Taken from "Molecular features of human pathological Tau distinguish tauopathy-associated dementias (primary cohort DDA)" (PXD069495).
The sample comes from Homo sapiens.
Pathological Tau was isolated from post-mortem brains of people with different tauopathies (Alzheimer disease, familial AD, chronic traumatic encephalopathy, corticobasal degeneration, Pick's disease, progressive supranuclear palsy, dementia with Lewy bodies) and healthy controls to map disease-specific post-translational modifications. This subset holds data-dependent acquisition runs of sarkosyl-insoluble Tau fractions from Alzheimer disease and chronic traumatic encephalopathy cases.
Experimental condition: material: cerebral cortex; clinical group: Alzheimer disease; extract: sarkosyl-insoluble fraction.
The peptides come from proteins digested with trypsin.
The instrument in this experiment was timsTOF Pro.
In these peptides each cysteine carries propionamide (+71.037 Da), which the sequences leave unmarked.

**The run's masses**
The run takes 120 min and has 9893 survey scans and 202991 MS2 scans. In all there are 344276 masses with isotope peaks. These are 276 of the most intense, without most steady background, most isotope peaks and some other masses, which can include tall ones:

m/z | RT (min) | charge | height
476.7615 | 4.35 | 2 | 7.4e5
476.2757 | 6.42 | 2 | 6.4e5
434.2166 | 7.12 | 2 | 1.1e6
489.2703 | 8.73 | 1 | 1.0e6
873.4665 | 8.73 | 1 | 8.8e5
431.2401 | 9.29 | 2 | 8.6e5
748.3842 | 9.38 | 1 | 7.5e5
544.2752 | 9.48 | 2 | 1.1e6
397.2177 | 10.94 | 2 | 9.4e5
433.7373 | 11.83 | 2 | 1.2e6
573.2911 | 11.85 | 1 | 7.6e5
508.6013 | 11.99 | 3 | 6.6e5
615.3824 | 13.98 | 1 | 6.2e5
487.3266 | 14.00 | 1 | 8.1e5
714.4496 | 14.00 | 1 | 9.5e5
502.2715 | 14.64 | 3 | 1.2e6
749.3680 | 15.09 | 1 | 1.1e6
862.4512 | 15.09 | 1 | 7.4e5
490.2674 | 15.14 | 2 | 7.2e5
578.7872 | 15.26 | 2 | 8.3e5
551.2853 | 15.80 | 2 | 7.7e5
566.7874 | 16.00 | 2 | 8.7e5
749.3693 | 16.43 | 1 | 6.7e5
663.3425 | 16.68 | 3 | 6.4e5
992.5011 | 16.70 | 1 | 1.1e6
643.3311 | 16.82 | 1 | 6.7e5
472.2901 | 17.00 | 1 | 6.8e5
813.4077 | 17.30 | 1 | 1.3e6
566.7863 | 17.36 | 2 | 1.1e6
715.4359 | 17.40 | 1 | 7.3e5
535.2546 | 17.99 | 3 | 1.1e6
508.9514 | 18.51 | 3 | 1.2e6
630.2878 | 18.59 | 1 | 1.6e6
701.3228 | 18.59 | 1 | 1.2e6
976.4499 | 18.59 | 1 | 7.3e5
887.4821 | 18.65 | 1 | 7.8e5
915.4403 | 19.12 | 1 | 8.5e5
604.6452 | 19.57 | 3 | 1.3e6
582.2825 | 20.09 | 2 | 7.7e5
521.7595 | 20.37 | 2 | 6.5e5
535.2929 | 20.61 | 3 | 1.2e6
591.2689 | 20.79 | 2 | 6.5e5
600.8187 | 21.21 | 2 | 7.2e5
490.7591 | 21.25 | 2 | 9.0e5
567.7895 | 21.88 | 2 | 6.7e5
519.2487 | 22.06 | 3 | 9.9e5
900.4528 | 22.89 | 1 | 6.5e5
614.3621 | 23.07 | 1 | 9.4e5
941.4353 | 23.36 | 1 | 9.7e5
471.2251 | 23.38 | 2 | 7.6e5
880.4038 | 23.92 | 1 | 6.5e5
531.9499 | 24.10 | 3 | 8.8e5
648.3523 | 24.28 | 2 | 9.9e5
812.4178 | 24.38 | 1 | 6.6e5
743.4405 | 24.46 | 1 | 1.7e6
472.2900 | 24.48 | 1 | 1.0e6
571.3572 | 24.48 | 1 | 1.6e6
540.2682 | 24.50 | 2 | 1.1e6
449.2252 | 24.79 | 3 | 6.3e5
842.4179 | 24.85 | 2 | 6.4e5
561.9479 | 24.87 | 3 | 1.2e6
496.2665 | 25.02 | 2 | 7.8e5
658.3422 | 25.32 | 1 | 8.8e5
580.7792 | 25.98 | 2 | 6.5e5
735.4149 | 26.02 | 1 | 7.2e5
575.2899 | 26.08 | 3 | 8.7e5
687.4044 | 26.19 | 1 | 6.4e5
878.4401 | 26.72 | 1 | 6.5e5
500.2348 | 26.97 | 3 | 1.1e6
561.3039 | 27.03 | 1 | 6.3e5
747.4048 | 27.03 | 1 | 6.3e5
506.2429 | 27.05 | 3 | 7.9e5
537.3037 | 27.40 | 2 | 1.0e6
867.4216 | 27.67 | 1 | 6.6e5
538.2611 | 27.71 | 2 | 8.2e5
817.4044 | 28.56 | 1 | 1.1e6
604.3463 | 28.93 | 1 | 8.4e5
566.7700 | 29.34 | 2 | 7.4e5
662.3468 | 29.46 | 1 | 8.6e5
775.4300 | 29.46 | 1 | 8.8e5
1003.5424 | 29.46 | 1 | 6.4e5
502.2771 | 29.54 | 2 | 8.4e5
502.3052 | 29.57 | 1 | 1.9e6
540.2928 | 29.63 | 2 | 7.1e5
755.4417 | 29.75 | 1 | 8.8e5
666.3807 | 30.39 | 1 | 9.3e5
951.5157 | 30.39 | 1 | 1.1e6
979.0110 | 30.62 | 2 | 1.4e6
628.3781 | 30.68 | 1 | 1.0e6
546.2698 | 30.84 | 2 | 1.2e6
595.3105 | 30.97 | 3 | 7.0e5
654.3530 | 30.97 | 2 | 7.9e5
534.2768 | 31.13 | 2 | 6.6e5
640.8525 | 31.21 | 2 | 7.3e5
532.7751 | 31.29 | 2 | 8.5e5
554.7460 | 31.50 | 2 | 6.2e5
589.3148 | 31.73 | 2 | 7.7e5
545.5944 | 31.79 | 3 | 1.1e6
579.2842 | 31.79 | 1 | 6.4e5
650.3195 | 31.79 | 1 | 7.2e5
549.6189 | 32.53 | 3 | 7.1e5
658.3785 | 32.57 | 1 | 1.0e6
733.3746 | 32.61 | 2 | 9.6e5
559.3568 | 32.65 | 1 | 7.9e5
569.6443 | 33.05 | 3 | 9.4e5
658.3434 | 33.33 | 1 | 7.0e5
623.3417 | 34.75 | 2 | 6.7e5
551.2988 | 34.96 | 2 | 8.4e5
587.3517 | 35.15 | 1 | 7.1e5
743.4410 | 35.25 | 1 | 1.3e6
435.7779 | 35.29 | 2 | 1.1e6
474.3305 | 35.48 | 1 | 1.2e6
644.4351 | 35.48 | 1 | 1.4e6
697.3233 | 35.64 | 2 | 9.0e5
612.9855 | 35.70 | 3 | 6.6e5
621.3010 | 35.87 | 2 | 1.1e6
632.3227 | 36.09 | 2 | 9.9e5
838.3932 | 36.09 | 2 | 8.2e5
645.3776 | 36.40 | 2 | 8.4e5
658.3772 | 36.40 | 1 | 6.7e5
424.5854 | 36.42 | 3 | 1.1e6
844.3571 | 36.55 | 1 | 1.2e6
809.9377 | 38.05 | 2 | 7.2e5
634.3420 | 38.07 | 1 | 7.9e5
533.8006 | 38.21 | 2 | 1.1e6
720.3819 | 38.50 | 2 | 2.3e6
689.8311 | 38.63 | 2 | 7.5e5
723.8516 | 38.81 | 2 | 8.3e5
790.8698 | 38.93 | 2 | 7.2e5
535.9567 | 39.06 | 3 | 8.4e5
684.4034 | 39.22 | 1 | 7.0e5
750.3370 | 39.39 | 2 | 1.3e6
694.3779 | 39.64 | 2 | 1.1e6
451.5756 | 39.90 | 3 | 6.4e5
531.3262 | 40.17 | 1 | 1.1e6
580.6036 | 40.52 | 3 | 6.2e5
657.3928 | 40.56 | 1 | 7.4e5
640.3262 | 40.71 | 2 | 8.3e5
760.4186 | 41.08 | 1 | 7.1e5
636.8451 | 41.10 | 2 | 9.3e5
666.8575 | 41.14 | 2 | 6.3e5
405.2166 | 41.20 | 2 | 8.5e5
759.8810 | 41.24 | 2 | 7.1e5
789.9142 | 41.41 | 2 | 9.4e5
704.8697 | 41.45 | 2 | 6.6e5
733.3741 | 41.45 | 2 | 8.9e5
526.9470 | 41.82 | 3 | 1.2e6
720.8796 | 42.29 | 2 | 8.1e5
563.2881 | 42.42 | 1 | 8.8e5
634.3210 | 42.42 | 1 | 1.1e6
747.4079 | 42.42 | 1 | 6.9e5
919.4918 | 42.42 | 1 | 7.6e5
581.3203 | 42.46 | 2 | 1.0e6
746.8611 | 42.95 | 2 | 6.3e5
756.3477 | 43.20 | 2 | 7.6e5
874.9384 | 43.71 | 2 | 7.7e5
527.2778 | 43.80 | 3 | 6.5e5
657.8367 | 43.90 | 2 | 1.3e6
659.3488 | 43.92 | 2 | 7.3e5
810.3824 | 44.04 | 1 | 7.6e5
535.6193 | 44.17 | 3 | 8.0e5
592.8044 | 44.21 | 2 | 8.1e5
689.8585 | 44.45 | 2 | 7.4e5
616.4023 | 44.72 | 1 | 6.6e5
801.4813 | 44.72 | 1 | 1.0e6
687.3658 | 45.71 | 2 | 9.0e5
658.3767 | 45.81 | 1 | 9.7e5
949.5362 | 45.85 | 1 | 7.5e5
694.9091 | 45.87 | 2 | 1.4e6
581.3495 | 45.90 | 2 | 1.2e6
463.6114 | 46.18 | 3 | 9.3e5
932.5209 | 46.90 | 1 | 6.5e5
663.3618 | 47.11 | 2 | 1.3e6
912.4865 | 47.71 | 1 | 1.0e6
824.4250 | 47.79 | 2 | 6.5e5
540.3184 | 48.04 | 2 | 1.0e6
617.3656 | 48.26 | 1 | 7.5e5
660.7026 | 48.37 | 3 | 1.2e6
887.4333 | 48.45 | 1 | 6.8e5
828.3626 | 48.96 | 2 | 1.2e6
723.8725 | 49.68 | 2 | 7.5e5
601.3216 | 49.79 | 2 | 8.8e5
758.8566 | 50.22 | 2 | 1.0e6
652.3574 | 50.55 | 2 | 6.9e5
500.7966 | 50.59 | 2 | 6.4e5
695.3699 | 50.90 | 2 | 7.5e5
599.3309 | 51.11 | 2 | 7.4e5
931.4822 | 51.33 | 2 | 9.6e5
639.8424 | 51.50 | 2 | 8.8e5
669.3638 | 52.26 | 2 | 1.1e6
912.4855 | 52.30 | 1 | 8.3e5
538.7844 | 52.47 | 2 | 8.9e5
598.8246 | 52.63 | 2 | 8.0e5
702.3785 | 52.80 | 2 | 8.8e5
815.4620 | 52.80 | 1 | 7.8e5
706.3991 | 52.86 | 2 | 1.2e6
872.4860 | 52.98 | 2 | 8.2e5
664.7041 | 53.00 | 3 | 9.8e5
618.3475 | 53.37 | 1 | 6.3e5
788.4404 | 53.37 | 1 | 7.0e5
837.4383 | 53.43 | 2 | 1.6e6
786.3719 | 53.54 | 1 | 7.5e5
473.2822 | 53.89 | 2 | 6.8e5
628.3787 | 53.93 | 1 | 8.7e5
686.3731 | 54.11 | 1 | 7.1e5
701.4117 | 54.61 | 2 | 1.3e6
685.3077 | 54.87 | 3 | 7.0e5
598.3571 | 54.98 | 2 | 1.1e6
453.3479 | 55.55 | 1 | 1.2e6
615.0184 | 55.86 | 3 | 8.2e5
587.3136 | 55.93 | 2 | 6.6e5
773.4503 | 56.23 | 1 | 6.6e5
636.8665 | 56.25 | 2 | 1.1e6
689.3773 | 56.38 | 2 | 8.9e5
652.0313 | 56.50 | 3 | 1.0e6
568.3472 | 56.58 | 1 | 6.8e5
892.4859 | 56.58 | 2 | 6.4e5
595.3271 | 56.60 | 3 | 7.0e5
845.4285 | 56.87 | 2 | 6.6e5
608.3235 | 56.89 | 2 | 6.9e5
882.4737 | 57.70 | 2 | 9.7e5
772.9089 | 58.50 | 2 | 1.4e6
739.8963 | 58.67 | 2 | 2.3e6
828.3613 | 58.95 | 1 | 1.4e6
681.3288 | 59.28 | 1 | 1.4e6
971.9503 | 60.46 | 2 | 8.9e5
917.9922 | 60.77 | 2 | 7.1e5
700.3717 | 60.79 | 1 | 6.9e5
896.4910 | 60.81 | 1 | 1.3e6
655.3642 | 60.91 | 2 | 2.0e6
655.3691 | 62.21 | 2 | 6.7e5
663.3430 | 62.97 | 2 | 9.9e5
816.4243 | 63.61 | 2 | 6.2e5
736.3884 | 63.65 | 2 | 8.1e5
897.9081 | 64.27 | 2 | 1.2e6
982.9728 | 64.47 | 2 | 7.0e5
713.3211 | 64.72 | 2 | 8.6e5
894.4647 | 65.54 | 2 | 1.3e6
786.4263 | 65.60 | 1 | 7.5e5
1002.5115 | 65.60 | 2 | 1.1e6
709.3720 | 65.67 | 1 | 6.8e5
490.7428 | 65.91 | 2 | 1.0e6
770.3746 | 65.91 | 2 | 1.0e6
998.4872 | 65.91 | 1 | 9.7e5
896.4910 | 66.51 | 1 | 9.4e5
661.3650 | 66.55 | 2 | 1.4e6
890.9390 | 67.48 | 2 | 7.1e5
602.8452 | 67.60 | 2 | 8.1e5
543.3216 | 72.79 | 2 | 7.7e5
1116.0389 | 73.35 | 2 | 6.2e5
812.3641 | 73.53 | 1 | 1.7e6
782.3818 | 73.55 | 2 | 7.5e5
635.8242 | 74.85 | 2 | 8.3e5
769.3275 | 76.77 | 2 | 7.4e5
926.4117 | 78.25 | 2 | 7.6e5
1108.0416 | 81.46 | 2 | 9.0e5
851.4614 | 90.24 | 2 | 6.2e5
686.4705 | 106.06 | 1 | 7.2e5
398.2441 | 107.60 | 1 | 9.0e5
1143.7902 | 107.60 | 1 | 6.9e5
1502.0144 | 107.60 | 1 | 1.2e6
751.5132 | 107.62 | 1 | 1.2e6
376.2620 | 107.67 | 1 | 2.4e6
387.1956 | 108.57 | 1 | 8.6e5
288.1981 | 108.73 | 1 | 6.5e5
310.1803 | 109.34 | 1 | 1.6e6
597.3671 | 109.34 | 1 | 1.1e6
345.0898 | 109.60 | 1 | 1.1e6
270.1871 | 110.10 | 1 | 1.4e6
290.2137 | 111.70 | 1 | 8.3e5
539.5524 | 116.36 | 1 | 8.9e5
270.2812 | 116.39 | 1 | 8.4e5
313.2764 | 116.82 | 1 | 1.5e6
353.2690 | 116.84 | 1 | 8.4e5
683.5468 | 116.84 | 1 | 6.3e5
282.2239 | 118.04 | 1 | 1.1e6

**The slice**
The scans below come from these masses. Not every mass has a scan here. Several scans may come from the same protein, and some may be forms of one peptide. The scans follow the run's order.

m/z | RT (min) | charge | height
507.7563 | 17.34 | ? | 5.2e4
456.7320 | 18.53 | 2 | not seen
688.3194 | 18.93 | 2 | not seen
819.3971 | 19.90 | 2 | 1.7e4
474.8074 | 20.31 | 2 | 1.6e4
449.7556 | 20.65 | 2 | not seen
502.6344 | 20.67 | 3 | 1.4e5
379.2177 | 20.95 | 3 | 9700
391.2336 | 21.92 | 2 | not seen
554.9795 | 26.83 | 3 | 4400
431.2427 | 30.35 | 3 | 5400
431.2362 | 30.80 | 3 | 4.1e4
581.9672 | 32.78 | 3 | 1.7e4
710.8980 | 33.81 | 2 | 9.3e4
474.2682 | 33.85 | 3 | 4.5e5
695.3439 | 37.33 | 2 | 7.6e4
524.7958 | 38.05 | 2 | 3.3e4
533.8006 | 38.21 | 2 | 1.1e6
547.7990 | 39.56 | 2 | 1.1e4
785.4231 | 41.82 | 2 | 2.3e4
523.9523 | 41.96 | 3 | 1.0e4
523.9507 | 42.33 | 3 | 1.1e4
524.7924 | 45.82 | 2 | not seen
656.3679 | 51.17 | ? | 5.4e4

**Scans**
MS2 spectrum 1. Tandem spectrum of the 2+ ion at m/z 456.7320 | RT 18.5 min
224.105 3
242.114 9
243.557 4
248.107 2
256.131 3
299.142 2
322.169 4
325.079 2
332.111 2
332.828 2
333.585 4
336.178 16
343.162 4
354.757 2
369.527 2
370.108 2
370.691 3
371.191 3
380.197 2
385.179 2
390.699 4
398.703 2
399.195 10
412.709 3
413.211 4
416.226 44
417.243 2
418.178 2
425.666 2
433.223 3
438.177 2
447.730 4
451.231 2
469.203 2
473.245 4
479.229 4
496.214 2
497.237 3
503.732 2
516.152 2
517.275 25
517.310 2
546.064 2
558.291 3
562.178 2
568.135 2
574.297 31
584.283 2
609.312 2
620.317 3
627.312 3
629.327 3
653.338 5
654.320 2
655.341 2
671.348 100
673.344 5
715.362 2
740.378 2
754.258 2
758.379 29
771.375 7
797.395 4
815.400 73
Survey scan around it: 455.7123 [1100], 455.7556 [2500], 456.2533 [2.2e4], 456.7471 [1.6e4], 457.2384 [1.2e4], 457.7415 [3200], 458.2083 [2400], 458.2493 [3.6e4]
Putative peptide: PGSPGTPGSR
P(correct): 0.99
Ions assigned: 224.105: b3-H2O, 242.114: b3, 256.131: int. PGT, 336.178: y7++, 343.162: int. SPGT, 370.691: y8-H2O++, 416.226: y4, 447.730: p-H2O++, 479.229: b6-H2O, 497.237: b6, 517.275: y5, 574.297: y6, 653.338: y7-H2O, 654.320: y7-NH3, 671.348: y7, 758.379: y8, 797.395: y9-H2O, 815.400: y9

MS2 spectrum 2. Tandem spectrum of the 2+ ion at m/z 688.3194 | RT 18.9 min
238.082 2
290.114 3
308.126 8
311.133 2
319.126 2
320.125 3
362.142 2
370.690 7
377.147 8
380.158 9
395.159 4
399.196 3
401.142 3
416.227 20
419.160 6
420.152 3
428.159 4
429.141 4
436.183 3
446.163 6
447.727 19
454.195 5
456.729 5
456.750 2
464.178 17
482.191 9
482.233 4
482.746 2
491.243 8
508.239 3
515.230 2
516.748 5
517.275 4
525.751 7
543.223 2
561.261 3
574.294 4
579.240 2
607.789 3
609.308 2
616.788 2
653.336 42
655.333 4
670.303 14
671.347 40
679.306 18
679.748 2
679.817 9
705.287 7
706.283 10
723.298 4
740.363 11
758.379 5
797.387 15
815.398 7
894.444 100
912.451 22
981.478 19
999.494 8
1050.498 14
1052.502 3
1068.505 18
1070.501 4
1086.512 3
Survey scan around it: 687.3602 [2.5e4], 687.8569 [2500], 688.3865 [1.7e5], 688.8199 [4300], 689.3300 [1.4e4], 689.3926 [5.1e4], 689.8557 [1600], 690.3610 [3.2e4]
Putative peptide: no reliable match

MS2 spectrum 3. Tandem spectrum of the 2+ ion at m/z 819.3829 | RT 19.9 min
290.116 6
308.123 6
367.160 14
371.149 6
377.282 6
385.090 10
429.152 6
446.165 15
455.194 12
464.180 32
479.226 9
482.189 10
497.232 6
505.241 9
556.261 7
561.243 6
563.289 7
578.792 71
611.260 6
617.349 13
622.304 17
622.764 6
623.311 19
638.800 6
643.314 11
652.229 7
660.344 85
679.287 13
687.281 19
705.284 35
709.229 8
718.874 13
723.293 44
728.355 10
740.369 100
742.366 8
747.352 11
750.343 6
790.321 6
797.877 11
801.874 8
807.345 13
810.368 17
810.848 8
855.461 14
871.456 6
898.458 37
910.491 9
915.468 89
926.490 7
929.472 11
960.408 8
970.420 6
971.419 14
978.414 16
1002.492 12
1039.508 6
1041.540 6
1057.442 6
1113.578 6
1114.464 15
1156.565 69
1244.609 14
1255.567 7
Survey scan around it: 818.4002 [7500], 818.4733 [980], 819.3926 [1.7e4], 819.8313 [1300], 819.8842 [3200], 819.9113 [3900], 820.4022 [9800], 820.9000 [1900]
Putative peptide: SGYSSPGSPGTPGSR[Deamidated]SR
P(correct): 0.85
Competing matches: SGYSSPGSPGTPGSRSR[Deamidated] (0.05)
The doubt is over which residue is modified.
Ions assigned (first sequence): 290.116: b3-H2O, 308.123: b3, 464.180: b5-H2O, 482.189: b5, 497.232: int. PGSPGT, 563.289: y5, 578.792: y12++, 622.304: y13++, 643.314: y6-NH3, 660.344: y6, 705.284: b8-H2O, 723.293: b8, 747.352: y15++, 810.368: p-H2O++, 915.468: y9, 960.408: b11-H2O, 978.414: b11, 1002.492: y10, 1057.442: b12-H2O, 1114.464: b13-H2O, 1156.565: y12

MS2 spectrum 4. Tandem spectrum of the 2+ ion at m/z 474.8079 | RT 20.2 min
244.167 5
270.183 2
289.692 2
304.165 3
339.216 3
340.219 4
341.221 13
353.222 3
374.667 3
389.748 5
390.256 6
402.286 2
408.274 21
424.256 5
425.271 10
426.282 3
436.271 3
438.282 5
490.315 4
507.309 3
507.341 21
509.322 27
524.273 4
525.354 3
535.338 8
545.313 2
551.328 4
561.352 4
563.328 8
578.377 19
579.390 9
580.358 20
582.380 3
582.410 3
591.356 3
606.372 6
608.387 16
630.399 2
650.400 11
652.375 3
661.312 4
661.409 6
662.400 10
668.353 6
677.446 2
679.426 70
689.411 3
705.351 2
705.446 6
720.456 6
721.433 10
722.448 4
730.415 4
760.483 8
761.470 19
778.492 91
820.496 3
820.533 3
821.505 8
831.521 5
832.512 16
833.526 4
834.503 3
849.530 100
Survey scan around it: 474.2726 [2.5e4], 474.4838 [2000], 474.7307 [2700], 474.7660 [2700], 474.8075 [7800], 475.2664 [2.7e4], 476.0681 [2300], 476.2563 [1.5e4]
Putative peptide: VAVVRT[Dehydrated]PPK
P(correct): 0.85
Ions assigned: 244.167: y2, 270.183: b3, 339.216: int. VRT[Dehydrated], 340.219: y6++, 341.221: y3, 353.222: b7++, 389.748: y7++, 424.256: y4, 425.271: y8++, 426.282: int. AVVR, 436.271: int. VRT[Dehydrated]P, 438.282: int. VVRT[Dehydrated], 507.341: b5-H2O, 525.354: b5, 563.328: y5-NH3, 580.358: y5, 591.356: b6-NH3, 608.387: b6, 661.409: y6-H2O, 662.400: y6-NH3, 677.446: a7, 679.426: y6, 705.446: b7, 760.483: y7-H2O, 761.470: y7-NH3, 778.492: y7, 831.521: y8-H2O, 832.512: y8-NH3, 849.530: y8

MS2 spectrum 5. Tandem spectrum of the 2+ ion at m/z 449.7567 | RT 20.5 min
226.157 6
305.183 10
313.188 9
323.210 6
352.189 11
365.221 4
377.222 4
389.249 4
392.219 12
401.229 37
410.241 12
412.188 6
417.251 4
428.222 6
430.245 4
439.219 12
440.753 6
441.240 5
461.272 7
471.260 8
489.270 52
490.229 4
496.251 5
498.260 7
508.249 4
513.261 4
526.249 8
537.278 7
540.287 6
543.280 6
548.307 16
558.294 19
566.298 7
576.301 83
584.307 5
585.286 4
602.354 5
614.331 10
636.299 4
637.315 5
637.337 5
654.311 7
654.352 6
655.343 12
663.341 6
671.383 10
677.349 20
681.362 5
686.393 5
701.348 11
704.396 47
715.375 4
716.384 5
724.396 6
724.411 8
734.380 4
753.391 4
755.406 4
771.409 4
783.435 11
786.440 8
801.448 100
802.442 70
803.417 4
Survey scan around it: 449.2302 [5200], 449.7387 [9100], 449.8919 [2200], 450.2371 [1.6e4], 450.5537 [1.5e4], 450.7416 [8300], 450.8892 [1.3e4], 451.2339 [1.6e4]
Putative peptide: PPKSPSSAK
P(correct): 0.99
Ions assigned: 226.157: int. PK, 305.183: y3, 313.188: int. PKS, 323.210: b3, 392.219: y4, 401.229: y8++, 410.241: b4, 440.753: p-H2O++, 441.240: p-NH3++, 471.260: y5-H2O, 489.270: y5, 558.294: y6-H2O, 576.301: y6, 584.307: int. PKSPSS, 663.341: b7-H2O, 681.362: b7, 686.393: y7-H2O, 704.396: y7, 734.380: b8-H2O, 783.435: y8-H2O, 801.448: y8

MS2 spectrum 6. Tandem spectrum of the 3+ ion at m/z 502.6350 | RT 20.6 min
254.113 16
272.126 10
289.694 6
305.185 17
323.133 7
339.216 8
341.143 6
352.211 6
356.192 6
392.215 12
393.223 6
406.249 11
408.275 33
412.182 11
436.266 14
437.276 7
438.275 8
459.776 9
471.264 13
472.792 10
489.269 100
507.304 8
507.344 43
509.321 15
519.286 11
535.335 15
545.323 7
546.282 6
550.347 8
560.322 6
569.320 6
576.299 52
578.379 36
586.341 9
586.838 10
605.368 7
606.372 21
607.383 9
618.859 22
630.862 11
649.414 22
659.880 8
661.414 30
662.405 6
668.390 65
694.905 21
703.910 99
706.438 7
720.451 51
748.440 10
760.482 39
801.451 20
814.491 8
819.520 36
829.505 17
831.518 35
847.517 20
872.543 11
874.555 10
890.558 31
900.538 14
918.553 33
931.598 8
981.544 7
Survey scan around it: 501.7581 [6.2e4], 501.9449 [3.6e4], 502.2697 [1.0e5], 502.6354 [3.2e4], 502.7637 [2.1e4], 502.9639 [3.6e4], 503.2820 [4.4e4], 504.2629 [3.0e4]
Relative to scan 4, this peptide measures about 557.28 Da heavier. Moved by the same mass, divided by the ion's charge: scan 4's y2 to 801.451 (y8 here), y4 to 981.544 (y10 here), y6++ to 618.859 (y12++ here), y7++ to 668.390 (y13++ here), y8++ to 703.910 (y14++ here).
Putative peptide: VAVVRT[Dehydrated]PPKSPSSAK
P(correct): 0.85
Ions assigned: 254.113: int. SPS-H2O, 272.126: int. SPS, 305.185: y3, 339.216: int. VRT[Dehydrated], 392.215: y4, 406.249: int. T[Dehydrated]PPK, 436.266: int. VRT[Dehydrated]P, 471.264: y5-H2O, 489.269: y5, 507.344: b5-H2O, 509.321: b10++, 560.322: y11-H2O++, 569.320: y11++, 576.299: y6, 618.859: y12++, 659.880: y13-NH3++, 668.390: y13++, 694.905: y14-H2O++, 703.910: y14++, 801.451: y8, 981.544: y10

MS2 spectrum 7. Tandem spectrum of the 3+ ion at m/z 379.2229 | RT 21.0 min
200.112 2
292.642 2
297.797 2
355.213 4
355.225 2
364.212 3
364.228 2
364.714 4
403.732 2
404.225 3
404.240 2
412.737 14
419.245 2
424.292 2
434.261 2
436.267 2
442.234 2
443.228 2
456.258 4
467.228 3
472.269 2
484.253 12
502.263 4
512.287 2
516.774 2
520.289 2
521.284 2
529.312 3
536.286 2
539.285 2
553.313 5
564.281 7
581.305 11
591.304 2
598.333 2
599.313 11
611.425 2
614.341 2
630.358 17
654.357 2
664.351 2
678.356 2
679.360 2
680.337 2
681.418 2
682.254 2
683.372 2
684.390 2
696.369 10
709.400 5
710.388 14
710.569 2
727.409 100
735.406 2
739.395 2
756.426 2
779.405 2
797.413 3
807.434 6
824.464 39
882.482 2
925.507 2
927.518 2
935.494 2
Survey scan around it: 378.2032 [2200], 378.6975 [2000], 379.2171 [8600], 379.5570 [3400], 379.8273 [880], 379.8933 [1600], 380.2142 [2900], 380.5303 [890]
Putative peptide: LPTPPTREPK
P(correct): 0.99
Ions assigned: 364.212: y6++, 403.732: y7-H2O++, 404.225: y7-NH3++, 412.737: y7++, 484.253: int. PTRE, 512.287: y4-NH3, 529.312: y4, 581.305: int. PPTRE, 630.358: y5, 678.356: int. PPTREP, 709.400: y6-H2O, 710.388: y6-NH3, 727.409: y6, 807.434: y7-NH3, 824.464: y7, 925.507: y8

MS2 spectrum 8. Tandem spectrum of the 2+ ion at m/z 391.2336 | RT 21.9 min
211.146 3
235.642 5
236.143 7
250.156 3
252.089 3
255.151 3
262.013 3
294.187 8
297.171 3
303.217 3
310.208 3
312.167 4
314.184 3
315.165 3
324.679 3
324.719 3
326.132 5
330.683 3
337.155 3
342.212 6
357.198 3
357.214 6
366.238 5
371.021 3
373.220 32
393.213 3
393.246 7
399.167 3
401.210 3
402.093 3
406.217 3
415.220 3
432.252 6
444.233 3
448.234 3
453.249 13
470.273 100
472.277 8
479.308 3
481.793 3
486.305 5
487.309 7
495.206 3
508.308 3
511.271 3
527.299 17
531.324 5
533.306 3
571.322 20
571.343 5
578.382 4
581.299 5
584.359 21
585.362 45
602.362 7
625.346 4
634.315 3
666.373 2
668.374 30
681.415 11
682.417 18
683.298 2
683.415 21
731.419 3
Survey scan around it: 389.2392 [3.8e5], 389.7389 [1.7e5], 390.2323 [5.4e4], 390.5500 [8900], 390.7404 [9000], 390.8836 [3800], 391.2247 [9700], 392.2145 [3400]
Relative to scan 7, this peptide measures about 354.19 Da lighter. Shifted by that mass, divided by the ion's charge: scan 7's y6 to 373.220 (y3 here), y7 to 470.273 (y4 here), y7++ to 235.642 (y4++ here), y8 to 571.322 (y5 here).
Putative peptide: LPTPPTR
P(correct): 0.90
Ions assigned: 211.146: b2, 235.642: y4++, 373.220: y3, 393.213: int. PTPP, 453.249: y4-NH3, 470.273: y4, 571.322: y5, 668.374: y6

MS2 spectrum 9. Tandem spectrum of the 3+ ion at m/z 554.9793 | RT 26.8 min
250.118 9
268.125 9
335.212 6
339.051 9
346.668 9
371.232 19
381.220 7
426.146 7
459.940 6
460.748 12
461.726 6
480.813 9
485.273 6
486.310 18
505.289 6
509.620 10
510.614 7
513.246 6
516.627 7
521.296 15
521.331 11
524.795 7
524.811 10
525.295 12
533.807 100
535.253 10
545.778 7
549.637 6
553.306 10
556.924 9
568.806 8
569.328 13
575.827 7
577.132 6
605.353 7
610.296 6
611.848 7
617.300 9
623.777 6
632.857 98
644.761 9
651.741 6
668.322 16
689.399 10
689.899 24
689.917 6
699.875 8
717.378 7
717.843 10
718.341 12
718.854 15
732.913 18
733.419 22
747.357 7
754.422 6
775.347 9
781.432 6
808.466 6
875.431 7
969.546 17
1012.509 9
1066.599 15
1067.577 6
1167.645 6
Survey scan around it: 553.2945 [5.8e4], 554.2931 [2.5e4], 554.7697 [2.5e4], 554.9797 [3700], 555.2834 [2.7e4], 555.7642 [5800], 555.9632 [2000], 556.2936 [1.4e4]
Putative peptide: TPSLPTPPTREPK[GG]K
P(correct): 0.80
Competing matches: TPSLPTPPTREPKK[GG] (0.05)
The doubt is over which residue is modified.
Ions assigned (first sequence): 268.125: b3-H2O, 381.220: b4-H2O, 485.273: y7++, 486.310: y3, 521.296: y13+++, 524.795: b10++, 525.295: y8-NH3++, 533.807: y8++, 632.857: y10++, 689.399: y11++, 732.913: y12++, 733.419: y12++ iso1, 754.422: y5-NH3, 781.432: y13++, 969.546: y7, 1066.599: y8, 1167.645: y9

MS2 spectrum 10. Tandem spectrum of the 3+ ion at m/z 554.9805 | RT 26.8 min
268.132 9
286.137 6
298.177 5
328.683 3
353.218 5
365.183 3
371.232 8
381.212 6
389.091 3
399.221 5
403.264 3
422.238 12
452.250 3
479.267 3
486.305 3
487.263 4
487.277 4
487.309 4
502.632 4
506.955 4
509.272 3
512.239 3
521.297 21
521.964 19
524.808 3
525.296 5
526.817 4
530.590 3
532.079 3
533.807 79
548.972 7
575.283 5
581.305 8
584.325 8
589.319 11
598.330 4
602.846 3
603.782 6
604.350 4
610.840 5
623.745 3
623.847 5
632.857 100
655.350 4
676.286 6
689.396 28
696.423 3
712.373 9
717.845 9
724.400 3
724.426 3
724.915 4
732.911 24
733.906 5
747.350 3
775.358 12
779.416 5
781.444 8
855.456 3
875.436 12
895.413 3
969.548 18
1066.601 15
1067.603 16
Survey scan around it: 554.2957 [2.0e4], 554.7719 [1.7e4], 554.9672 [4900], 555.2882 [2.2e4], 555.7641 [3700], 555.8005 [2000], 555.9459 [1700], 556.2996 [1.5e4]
Putative peptide: TPSLPTPPTREPK[GG]K
P(correct): 0.70
Competing matches: TPSLPTPPTREPKK[GG] (0.20)
The doubt is over which residue is modified.
Ions assigned (first sequence): 268.132: b3-H2O, 286.137: b3, 298.177: int. PSL, 371.232: a4, 381.212: b4-H2O, 399.221: b4, 486.305: y3, 521.297: y13+++, 524.808: y8-H2O++, 525.296: y8-NH3++, 533.807: y8++, 548.972: p-H2O+++, 581.305: int. PPTRE, 584.325: y9++, 589.319: b11++, 598.330: y4-NH3, 623.847: y10-H2O++, 632.857: y10++, 689.396: y11++, 724.400: y12-NH3++, 732.911: y12++, 781.444: y13++, 855.456: y6-NH3, 969.548: y7, 1066.601: y8, 1067.603: y8 iso1

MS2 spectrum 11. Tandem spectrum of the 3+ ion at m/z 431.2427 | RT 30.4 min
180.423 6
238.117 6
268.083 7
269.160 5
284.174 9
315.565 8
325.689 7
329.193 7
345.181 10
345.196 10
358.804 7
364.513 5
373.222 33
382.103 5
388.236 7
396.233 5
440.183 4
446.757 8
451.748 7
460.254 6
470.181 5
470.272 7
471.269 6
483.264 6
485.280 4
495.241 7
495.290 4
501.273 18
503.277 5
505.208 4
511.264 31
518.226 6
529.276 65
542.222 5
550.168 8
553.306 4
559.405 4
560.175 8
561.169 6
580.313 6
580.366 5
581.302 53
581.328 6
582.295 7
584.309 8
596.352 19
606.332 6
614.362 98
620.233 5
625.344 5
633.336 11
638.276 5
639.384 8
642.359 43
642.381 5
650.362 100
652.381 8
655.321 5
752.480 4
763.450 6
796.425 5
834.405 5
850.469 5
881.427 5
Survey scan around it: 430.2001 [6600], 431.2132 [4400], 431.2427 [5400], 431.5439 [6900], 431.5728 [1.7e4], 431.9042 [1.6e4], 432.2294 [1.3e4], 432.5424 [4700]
Putative peptide: SRTPSLPT[Dehydrated]PPTR
P(correct): 0.90
Ions assigned: 325.689: y6++, 373.222: y3, 451.748: b9-NH3++, 460.254: b9++, 470.272: y4, 511.264: b5-H2O, 529.276: b5, 553.306: y5, 614.362: a6, 633.336: y6-NH3, 642.359: b6, 650.362: y6, 763.450: y7, 850.469: y8

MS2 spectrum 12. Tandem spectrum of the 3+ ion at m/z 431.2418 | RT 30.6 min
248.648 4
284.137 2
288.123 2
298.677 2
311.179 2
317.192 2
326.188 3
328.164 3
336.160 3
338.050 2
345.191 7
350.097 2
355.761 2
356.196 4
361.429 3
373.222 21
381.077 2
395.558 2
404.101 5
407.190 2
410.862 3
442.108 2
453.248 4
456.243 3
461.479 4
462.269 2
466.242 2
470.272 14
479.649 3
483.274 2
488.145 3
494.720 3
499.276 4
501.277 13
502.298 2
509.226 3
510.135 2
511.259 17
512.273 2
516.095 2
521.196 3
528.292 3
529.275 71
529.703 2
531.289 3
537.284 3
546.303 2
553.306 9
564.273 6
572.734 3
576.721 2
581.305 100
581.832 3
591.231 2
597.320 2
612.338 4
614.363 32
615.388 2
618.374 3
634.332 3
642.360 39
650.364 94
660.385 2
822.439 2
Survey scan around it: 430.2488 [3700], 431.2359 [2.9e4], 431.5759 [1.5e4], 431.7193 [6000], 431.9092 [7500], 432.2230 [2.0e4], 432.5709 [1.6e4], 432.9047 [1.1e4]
The same precursor as scan 11 and at about the same time. Shared peaks include scan 11's b5, b6, y3, y4, y5 and y6.
Putative peptide: SRTPSLPT[Dehydrated]PPTR
P(correct): 0.90
Ions assigned: 317.192: a3, 328.164: b3-NH3, 345.191: b3, 356.196: y3-NH3, 373.222: y3, 453.248: y4-NH3, 470.272: y4, 501.277: a5, 511.259: b5-H2O, 529.275: b5, 553.306: y5, 614.363: a6, 642.360: b6, 650.364: y6, 822.439: b8

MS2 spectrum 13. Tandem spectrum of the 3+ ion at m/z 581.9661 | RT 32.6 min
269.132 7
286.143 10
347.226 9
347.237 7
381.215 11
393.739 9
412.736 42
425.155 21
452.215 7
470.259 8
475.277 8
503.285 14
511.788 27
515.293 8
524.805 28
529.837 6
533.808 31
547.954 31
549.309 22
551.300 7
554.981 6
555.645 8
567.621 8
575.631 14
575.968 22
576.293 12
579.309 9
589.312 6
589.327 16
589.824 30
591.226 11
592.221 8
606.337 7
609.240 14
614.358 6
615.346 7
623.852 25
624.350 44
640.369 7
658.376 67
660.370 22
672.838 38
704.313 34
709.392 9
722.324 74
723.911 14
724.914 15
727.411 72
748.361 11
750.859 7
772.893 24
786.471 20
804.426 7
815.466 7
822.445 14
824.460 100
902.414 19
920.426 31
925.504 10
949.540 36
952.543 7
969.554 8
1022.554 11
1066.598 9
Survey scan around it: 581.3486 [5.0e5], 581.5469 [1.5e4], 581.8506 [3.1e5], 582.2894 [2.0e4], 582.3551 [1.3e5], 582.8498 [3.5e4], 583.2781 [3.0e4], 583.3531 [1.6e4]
Against scan 7, the neutral mass is about 608.23 Da heavier. The peaks in common include that scan's y6, y7, y7++ and y8.
Putative peptide: SRT[Phospho]PSLPTPPTREPK
P(correct): 0.65
Competing matches: S[Phospho]RTPSLPTPPTREPK (0.35)
The doubt is over which residue is modified.
Ions assigned (first sequence): 412.736: y7++, 425.155: b3, 511.788: y9++, 549.309: p-H3PO4+++, 575.968: p-H2O+++, 576.293: p-NH3+++, 591.226: b5-H2O, 609.240: b5, 624.350: b6-H3PO4, 660.370: y12++, 704.313: b6-H2O, 709.392: y6-H2O, 722.324: b6, 727.411: y6, 750.859: b13++, 822.445: b8-H3PO4, 824.460: y7, 902.414: b8-H2O, 920.426: b8, 925.504: y8, 1022.554: y9

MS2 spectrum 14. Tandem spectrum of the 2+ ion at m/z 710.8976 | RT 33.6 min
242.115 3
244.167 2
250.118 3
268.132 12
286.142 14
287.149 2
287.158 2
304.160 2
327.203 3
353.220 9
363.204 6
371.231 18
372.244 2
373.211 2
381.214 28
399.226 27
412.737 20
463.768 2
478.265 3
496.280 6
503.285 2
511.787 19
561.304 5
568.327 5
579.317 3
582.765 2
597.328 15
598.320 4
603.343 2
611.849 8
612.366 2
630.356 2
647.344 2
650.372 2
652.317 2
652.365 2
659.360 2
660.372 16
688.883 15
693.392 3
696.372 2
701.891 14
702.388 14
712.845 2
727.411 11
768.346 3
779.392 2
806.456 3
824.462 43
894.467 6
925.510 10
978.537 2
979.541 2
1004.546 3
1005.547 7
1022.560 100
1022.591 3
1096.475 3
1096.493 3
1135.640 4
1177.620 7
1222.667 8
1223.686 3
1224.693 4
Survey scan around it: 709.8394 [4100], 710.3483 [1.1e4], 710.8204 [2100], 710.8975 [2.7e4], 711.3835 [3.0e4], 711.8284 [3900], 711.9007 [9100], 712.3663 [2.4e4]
Relative to scan 7, this peptide measures about 285.13 Da heavier. Shared peaks include scan 7's y5, y6, y7, y7++ and y8.
Putative peptide: TPSLPTPPTREPK
P(correct): 0.99
Ions assigned: 244.167: y2, 268.132: b3-H2O, 286.142: b3, 371.231: a4, 373.211: y3, 381.214: b4-H2O, 399.226: b4, 412.737: y7++, 478.265: b5-H2O, 496.280: b5, 511.787: y9++, 568.327: y10++, 579.317: b6-H2O, 597.328: b6, 611.849: y11++, 630.356: y5, 660.372: y12++, 701.891: p-H2O++, 702.388: p-NH3++, 727.411: y6, 806.456: y7-H2O, 824.462: y7, 925.510: y8, 1004.546: y9-H2O, 1005.547: y9-NH3, 1022.560: y9, 1135.640: y10, 1177.620: b11, 1222.667: y11

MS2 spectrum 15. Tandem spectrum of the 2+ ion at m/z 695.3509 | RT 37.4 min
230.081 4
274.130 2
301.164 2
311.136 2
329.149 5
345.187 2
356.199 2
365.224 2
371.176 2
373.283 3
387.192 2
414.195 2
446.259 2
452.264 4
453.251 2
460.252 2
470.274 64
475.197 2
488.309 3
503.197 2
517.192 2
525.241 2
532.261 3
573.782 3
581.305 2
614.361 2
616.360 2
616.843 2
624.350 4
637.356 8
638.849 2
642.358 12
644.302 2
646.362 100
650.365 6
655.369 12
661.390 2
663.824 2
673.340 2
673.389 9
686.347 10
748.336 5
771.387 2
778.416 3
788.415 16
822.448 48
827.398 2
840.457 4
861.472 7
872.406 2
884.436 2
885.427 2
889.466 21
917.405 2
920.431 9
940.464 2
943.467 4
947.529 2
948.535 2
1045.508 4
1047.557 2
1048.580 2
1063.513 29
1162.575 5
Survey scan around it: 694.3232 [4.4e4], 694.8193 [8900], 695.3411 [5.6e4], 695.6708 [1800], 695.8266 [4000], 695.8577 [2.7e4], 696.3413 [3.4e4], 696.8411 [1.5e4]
Relative to scan 11, the neutral mass is about 97.98 Da heavier. Recurring here: that scan's b6 and y4. Shifted by that mass: scan 11's y6 to 748.336.
Putative peptide: SRTPSLPT[Phospho]PPTR
P(correct): 0.85
Ions assigned: 345.187: b3, 356.199: y3-NH3, 452.264: y4-H2O, 453.251: y4-NH3, 460.252: b9-H3PO4++, 470.274: y4, 573.782: y10++, 614.361: a6, 624.350: b6-H2O, 642.358: b6, 646.362: p-H3PO4++, 650.365: y6-H3PO4, 686.347: p-H2O++, 748.336: y6, 822.448: b8-H3PO4, 920.431: b8, 947.529: y9-H3PO4, 948.535: y9-H3PO4 iso1, 1045.508: y9, 1048.580: y10-H3PO4

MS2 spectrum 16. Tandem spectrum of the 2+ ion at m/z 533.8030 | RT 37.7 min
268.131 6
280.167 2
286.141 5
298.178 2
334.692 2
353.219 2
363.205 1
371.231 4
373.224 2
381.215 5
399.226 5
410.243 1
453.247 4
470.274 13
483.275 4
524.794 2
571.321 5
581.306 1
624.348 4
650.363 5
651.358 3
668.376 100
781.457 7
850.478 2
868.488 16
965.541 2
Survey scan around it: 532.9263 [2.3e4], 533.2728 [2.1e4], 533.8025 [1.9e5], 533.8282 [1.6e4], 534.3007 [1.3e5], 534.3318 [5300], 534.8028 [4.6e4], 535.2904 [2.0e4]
Compared with scan 8, the neutral mass is about 285.14 Da heavier. Shared peaks include scan 8's y3, y4, y5 and y6.
Putative peptide: TPSLPTPPTR
P(correct): 0.99
Ions assigned: 268.131: b3-H2O, 280.167: int. PSL-H2O, 286.141: b3, 298.178: int. PSL, 334.692: y6++, 371.231: a4, 373.224: y3, 381.215: b4-H2O, 399.226: b4, 453.247: y4-NH3, 470.274: y4, 483.275: y9++, 524.794: p-H2O++, 571.321: y5, 650.363: y6-H2O, 668.376: y6, 781.457: y7, 850.478: y8-H2O, 868.488: y8, 965.541: y9

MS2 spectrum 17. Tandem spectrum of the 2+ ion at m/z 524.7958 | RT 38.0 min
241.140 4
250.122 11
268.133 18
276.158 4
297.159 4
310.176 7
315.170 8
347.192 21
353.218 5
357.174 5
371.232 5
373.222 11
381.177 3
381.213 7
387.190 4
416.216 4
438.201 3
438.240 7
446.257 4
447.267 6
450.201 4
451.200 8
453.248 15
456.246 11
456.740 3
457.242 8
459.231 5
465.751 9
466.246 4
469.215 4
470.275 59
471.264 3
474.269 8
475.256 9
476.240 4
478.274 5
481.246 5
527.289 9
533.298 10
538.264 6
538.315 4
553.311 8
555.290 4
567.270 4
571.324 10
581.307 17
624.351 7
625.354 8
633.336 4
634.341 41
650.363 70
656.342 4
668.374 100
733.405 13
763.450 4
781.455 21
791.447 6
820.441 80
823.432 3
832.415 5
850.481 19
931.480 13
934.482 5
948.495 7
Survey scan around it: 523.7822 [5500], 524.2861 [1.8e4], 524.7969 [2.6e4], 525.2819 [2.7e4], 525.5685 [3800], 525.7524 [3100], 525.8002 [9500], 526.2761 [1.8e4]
Compared with scan 16, this peptide measures about 18.01 Da lighter. Shared peaks include scan 16's y3, y4, y5, y6 and y7. Shifted by that mass, divided by the ion's charge: that scan's b3 to 268.133, b4 to 381.213, y8 to 850.481, y9++ to 474.269.
Putative peptide: TPS[Dehydrated]LPTPPTR
P(correct): 0.80
Competing matches: TPSLPT[Dehydrated]PPTR (0.10)
The doubt is over which residue is modified.
Ions assigned (first sequence): 250.122: b3-H2O, 268.133: b3, 353.218: a4, 373.222: y3, 381.213: b4, 453.248: y4-NH3, 465.751: y9-NH3++, 470.275: y4, 474.269: y9++, 478.274: b5, 553.311: y5-H2O, 571.324: y5, 650.363: y6-H2O, 668.374: y6, 763.450: y7-H2O, 781.455: y7, 850.481: y8

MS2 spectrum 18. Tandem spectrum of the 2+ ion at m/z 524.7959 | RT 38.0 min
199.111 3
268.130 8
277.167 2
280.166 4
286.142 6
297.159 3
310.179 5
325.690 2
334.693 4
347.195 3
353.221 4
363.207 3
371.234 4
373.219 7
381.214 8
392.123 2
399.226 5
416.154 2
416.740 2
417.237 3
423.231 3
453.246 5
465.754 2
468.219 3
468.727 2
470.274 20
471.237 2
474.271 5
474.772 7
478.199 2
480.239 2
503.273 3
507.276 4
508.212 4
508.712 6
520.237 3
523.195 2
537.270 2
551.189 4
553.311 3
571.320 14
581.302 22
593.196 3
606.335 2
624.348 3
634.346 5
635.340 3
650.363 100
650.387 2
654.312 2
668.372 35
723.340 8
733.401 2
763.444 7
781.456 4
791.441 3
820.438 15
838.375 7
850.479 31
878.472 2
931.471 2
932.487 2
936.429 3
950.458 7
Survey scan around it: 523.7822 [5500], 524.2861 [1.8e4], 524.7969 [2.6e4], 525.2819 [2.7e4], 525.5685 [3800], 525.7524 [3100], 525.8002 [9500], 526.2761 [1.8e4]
Putative peptide: unassigned

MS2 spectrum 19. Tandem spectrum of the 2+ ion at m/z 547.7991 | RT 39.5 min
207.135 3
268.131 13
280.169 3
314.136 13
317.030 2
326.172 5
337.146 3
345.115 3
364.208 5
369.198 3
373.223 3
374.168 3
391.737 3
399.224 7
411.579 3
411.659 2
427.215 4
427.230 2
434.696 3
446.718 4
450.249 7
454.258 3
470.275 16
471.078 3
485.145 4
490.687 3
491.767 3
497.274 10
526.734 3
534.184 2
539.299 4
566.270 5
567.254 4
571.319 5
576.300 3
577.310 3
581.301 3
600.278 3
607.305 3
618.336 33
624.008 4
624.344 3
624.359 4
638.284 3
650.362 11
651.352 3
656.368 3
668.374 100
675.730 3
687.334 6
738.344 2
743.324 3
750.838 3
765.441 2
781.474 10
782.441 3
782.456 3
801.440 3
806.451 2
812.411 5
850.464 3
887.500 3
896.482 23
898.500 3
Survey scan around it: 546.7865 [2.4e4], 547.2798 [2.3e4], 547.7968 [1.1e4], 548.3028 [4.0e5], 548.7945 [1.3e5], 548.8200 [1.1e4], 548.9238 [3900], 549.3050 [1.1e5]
Against scan 16, the neutral mass is about 27.99 Da heavier. The peaks in common include that scan's y3, y4, y5 and y6. Moved by the same mass, divided by the ion's charge: that scan's b3 to 314.136, b4 to 427.215, y8 to 896.482, y9++ to 497.274.
Putative peptide: TPS[Formyl]LPTPPTR
P(correct): 0.85
Ions assigned: 314.136: b3, 326.172: y6-NH3++, 373.223: y3, 399.224: a4, 427.215: b4, 470.275: y4, 497.274: y9++, 571.319: y5, 607.305: b6-H2O, 650.362: y6-H2O, 651.352: y6-NH3, 668.374: y6, 896.482: y8

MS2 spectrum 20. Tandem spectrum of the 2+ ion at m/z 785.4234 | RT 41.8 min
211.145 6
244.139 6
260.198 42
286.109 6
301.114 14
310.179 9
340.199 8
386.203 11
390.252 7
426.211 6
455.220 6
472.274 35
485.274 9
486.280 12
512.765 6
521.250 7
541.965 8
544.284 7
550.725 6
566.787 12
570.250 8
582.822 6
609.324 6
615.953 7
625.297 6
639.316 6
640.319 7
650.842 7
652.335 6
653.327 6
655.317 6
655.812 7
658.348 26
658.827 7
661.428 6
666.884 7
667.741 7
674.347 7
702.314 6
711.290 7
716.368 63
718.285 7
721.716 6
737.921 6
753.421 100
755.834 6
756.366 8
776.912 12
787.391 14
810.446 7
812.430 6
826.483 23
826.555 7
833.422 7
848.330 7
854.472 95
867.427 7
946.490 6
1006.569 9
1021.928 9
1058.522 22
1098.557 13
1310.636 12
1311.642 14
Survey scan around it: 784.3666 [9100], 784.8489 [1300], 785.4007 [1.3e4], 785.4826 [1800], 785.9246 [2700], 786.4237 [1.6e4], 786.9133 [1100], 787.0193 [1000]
Putative peptide: SRLQ[Deamidated]TAPVPM[Oxidation]PDLK
P(correct): 0.25
Competing matches: SRLQ[Deamidated]TAPVP[Oxidation]MPDLK (0.10)
The doubt is over which residue is modified.
Ions assigned (first sequence): 244.139: b2, 260.198: y2, 340.199: b3-NH3, 472.274: y4, 655.812: b12++, 658.348: b6, 716.368: y6, 753.421: p-CH4SO++, 776.912: p-NH3++, 854.472: b8, 1098.557: b10, 1310.636: b12, 1311.642: b12 iso1

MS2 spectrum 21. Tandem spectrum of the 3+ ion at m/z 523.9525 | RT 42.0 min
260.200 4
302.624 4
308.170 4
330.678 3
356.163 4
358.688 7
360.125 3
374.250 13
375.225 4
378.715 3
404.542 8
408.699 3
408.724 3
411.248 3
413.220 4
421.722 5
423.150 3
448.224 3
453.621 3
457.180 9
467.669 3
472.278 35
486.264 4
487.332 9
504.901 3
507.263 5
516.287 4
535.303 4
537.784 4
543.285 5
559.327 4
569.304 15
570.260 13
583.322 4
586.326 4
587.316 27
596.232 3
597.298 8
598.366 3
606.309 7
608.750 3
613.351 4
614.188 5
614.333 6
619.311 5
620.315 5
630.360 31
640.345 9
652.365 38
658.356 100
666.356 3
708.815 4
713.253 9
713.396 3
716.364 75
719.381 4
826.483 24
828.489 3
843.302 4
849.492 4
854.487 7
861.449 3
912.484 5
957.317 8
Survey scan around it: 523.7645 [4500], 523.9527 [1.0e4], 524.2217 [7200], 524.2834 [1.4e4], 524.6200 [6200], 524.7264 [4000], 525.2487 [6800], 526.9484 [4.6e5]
Putative peptide: SRLQ[Deamidated]TAPVPM[Oxidation]PDLK
P(correct): 0.95
Ions assigned: 260.200: y2, 358.688: y6++, 360.125: int. M[Oxidation]PD, 375.225: y3, 472.278: y4, 486.264: b4, 569.304: b5-H2O, 570.260: int. PM[Oxidation]PDL, 587.316: b5, 619.311: y5, 630.360: a6, 640.345: b6-H2O, 652.365: y6-CH4SO, 658.356: b6, 716.364: y6, 826.483: a8, 854.487: b8, 912.484: y8

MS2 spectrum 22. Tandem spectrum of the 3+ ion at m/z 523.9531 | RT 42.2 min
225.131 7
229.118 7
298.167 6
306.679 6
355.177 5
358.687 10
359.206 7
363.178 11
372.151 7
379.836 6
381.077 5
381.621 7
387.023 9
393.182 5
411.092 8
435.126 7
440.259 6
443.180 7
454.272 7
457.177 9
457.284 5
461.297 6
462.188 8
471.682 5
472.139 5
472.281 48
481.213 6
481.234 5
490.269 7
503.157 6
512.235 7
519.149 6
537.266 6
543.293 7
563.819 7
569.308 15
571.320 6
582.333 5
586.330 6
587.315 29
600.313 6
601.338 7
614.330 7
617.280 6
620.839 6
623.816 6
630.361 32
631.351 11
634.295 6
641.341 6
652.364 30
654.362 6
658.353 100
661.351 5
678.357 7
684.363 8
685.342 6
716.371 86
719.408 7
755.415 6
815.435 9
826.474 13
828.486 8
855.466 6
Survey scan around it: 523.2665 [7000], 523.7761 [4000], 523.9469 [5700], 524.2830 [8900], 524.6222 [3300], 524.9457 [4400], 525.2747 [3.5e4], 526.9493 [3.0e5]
Same precursor as scan 21 and at about the same time. The peaks in common include that scan's b5, b6, y4, y6 and y6++.
Putative peptide: SRLQ[Deamidated]TAPVPM[Oxidation]PDLK
P(correct): 0.60
Competing matches: SRLQ[Deamidated]TAPVP[Oxidation]MPDLK (0.15)
The doubt is over which residue is modified.
Ions assigned (first sequence): 229.118: int. DL, 358.687: y6++, 454.272: y4-H2O, 457.177: int. PM[Oxidation]PD, 472.281: y4, 569.308: b5-H2O, 587.315: b5, 630.361: a6, 652.364: y6-CH4SO, 658.353: b6, 716.371: y6, 815.435: y7

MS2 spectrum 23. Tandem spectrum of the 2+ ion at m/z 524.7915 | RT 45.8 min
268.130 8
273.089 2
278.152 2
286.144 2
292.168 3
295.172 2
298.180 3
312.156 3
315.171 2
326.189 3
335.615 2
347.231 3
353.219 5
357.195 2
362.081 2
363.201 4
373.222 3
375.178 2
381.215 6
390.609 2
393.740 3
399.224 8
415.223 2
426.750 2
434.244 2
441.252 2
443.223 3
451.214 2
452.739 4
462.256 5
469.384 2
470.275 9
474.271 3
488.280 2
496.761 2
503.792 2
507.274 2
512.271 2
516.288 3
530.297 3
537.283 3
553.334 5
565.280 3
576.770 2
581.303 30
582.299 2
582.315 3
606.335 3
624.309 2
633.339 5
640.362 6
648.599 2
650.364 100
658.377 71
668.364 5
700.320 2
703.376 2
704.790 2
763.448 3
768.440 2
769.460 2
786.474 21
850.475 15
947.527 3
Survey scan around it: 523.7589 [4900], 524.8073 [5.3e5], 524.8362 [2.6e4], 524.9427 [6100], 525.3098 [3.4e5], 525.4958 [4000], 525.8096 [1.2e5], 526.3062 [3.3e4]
Compared with scan 16, this peptide measures about 18.02 Da lighter. Recurring here: that scan's b3, b4, y3 and y4. Moved by the same mass, divided by the ion's charge: that scan's y6 to 650.364, y7 to 763.448, y8 to 850.475, y9 to 947.527, y9++ to 474.271.
Putative peptide: TPSLPT[Dehydrated]PPTR
P(correct): 0.85
Ions assigned: 268.130: b3-H2O, 278.152: int. PT[Dehydrated]P, 286.144: b3, 298.180: int. PSL, 373.222: y3, 381.215: b4-H2O, 399.224: b4, 470.275: y4, 474.271: y9++, 516.288: p-NH3++, 633.339: y6-NH3, 650.364: y6, 763.448: y7, 850.475: y8, 947.527: y9

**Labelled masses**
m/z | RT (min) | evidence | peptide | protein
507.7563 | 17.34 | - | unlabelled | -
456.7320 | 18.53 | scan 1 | PGSPGTPGSR | MAPT
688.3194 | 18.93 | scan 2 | unlabelled | -
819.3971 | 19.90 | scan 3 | SGYSSPGSPGTPGSR[Deamidated]SR (site uncertain) | MAPT
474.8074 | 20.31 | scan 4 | VAVVRT[Dehydrated]PPK | MAPT
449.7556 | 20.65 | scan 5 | PPKSPSSAK | MAPT
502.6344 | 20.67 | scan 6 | VAVVRT[Dehydrated]PPKSPSSAK | MAPT
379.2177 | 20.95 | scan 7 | LPTPPTREPK | MAPT
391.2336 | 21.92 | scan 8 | LPTPPTR | MAPT
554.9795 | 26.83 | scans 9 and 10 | TPSLPTPPTREPK[GG]K (site uncertain) | MAPT
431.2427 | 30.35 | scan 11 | SRTPSLPT[Dehydrated]PPTR | MAPT
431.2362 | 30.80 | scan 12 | SRTPSLPT[Dehydrated]PPTR | MAPT
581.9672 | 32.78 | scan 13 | SRT[Phospho]PSLPTPPTREPK (site uncertain) | MAPT
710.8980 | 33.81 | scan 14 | TPSLPTPPTREPK | MAPT
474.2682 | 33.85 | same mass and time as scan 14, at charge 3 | TPSLPTPPTREPK | MAPT
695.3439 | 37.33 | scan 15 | SRTPSLPT[Phospho]PPTR | MAPT
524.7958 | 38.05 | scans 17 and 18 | TPS[Dehydrated]LPTPPTR (site uncertain) | MAPT
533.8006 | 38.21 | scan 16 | TPSLPTPPTR | MAPT
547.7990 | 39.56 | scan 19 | TPS[Formyl]LPTPPTR | MAPT
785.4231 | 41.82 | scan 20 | SRLQ[Deamidated]TAPVPM[Oxidation]PDLK (only a guess) | MAPT, if the peptide is right
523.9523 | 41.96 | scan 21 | SRLQ[Deamidated]TAPVPM[Oxidation]PDLK | MAPT
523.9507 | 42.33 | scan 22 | SRLQ[Deamidated]TAPVPM[Oxidation]PDLK (uncertain) | MAPT, if the peptide is right
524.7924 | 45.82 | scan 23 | TPSLPT[Dehydrated]PPTR | MAPT
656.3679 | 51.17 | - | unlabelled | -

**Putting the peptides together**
- Scans 1, 3, 4, 5, 6, 7, 8, 9, 10, 11, 12, 13, 14, 15, 16, 17, 19, 21 and 23: 13 peptides of Microtubule-associated protein tau (MAPT, P10636). These scans cover residues 512-571 of its 758 residues. Scans 20 and 22 may belong here too.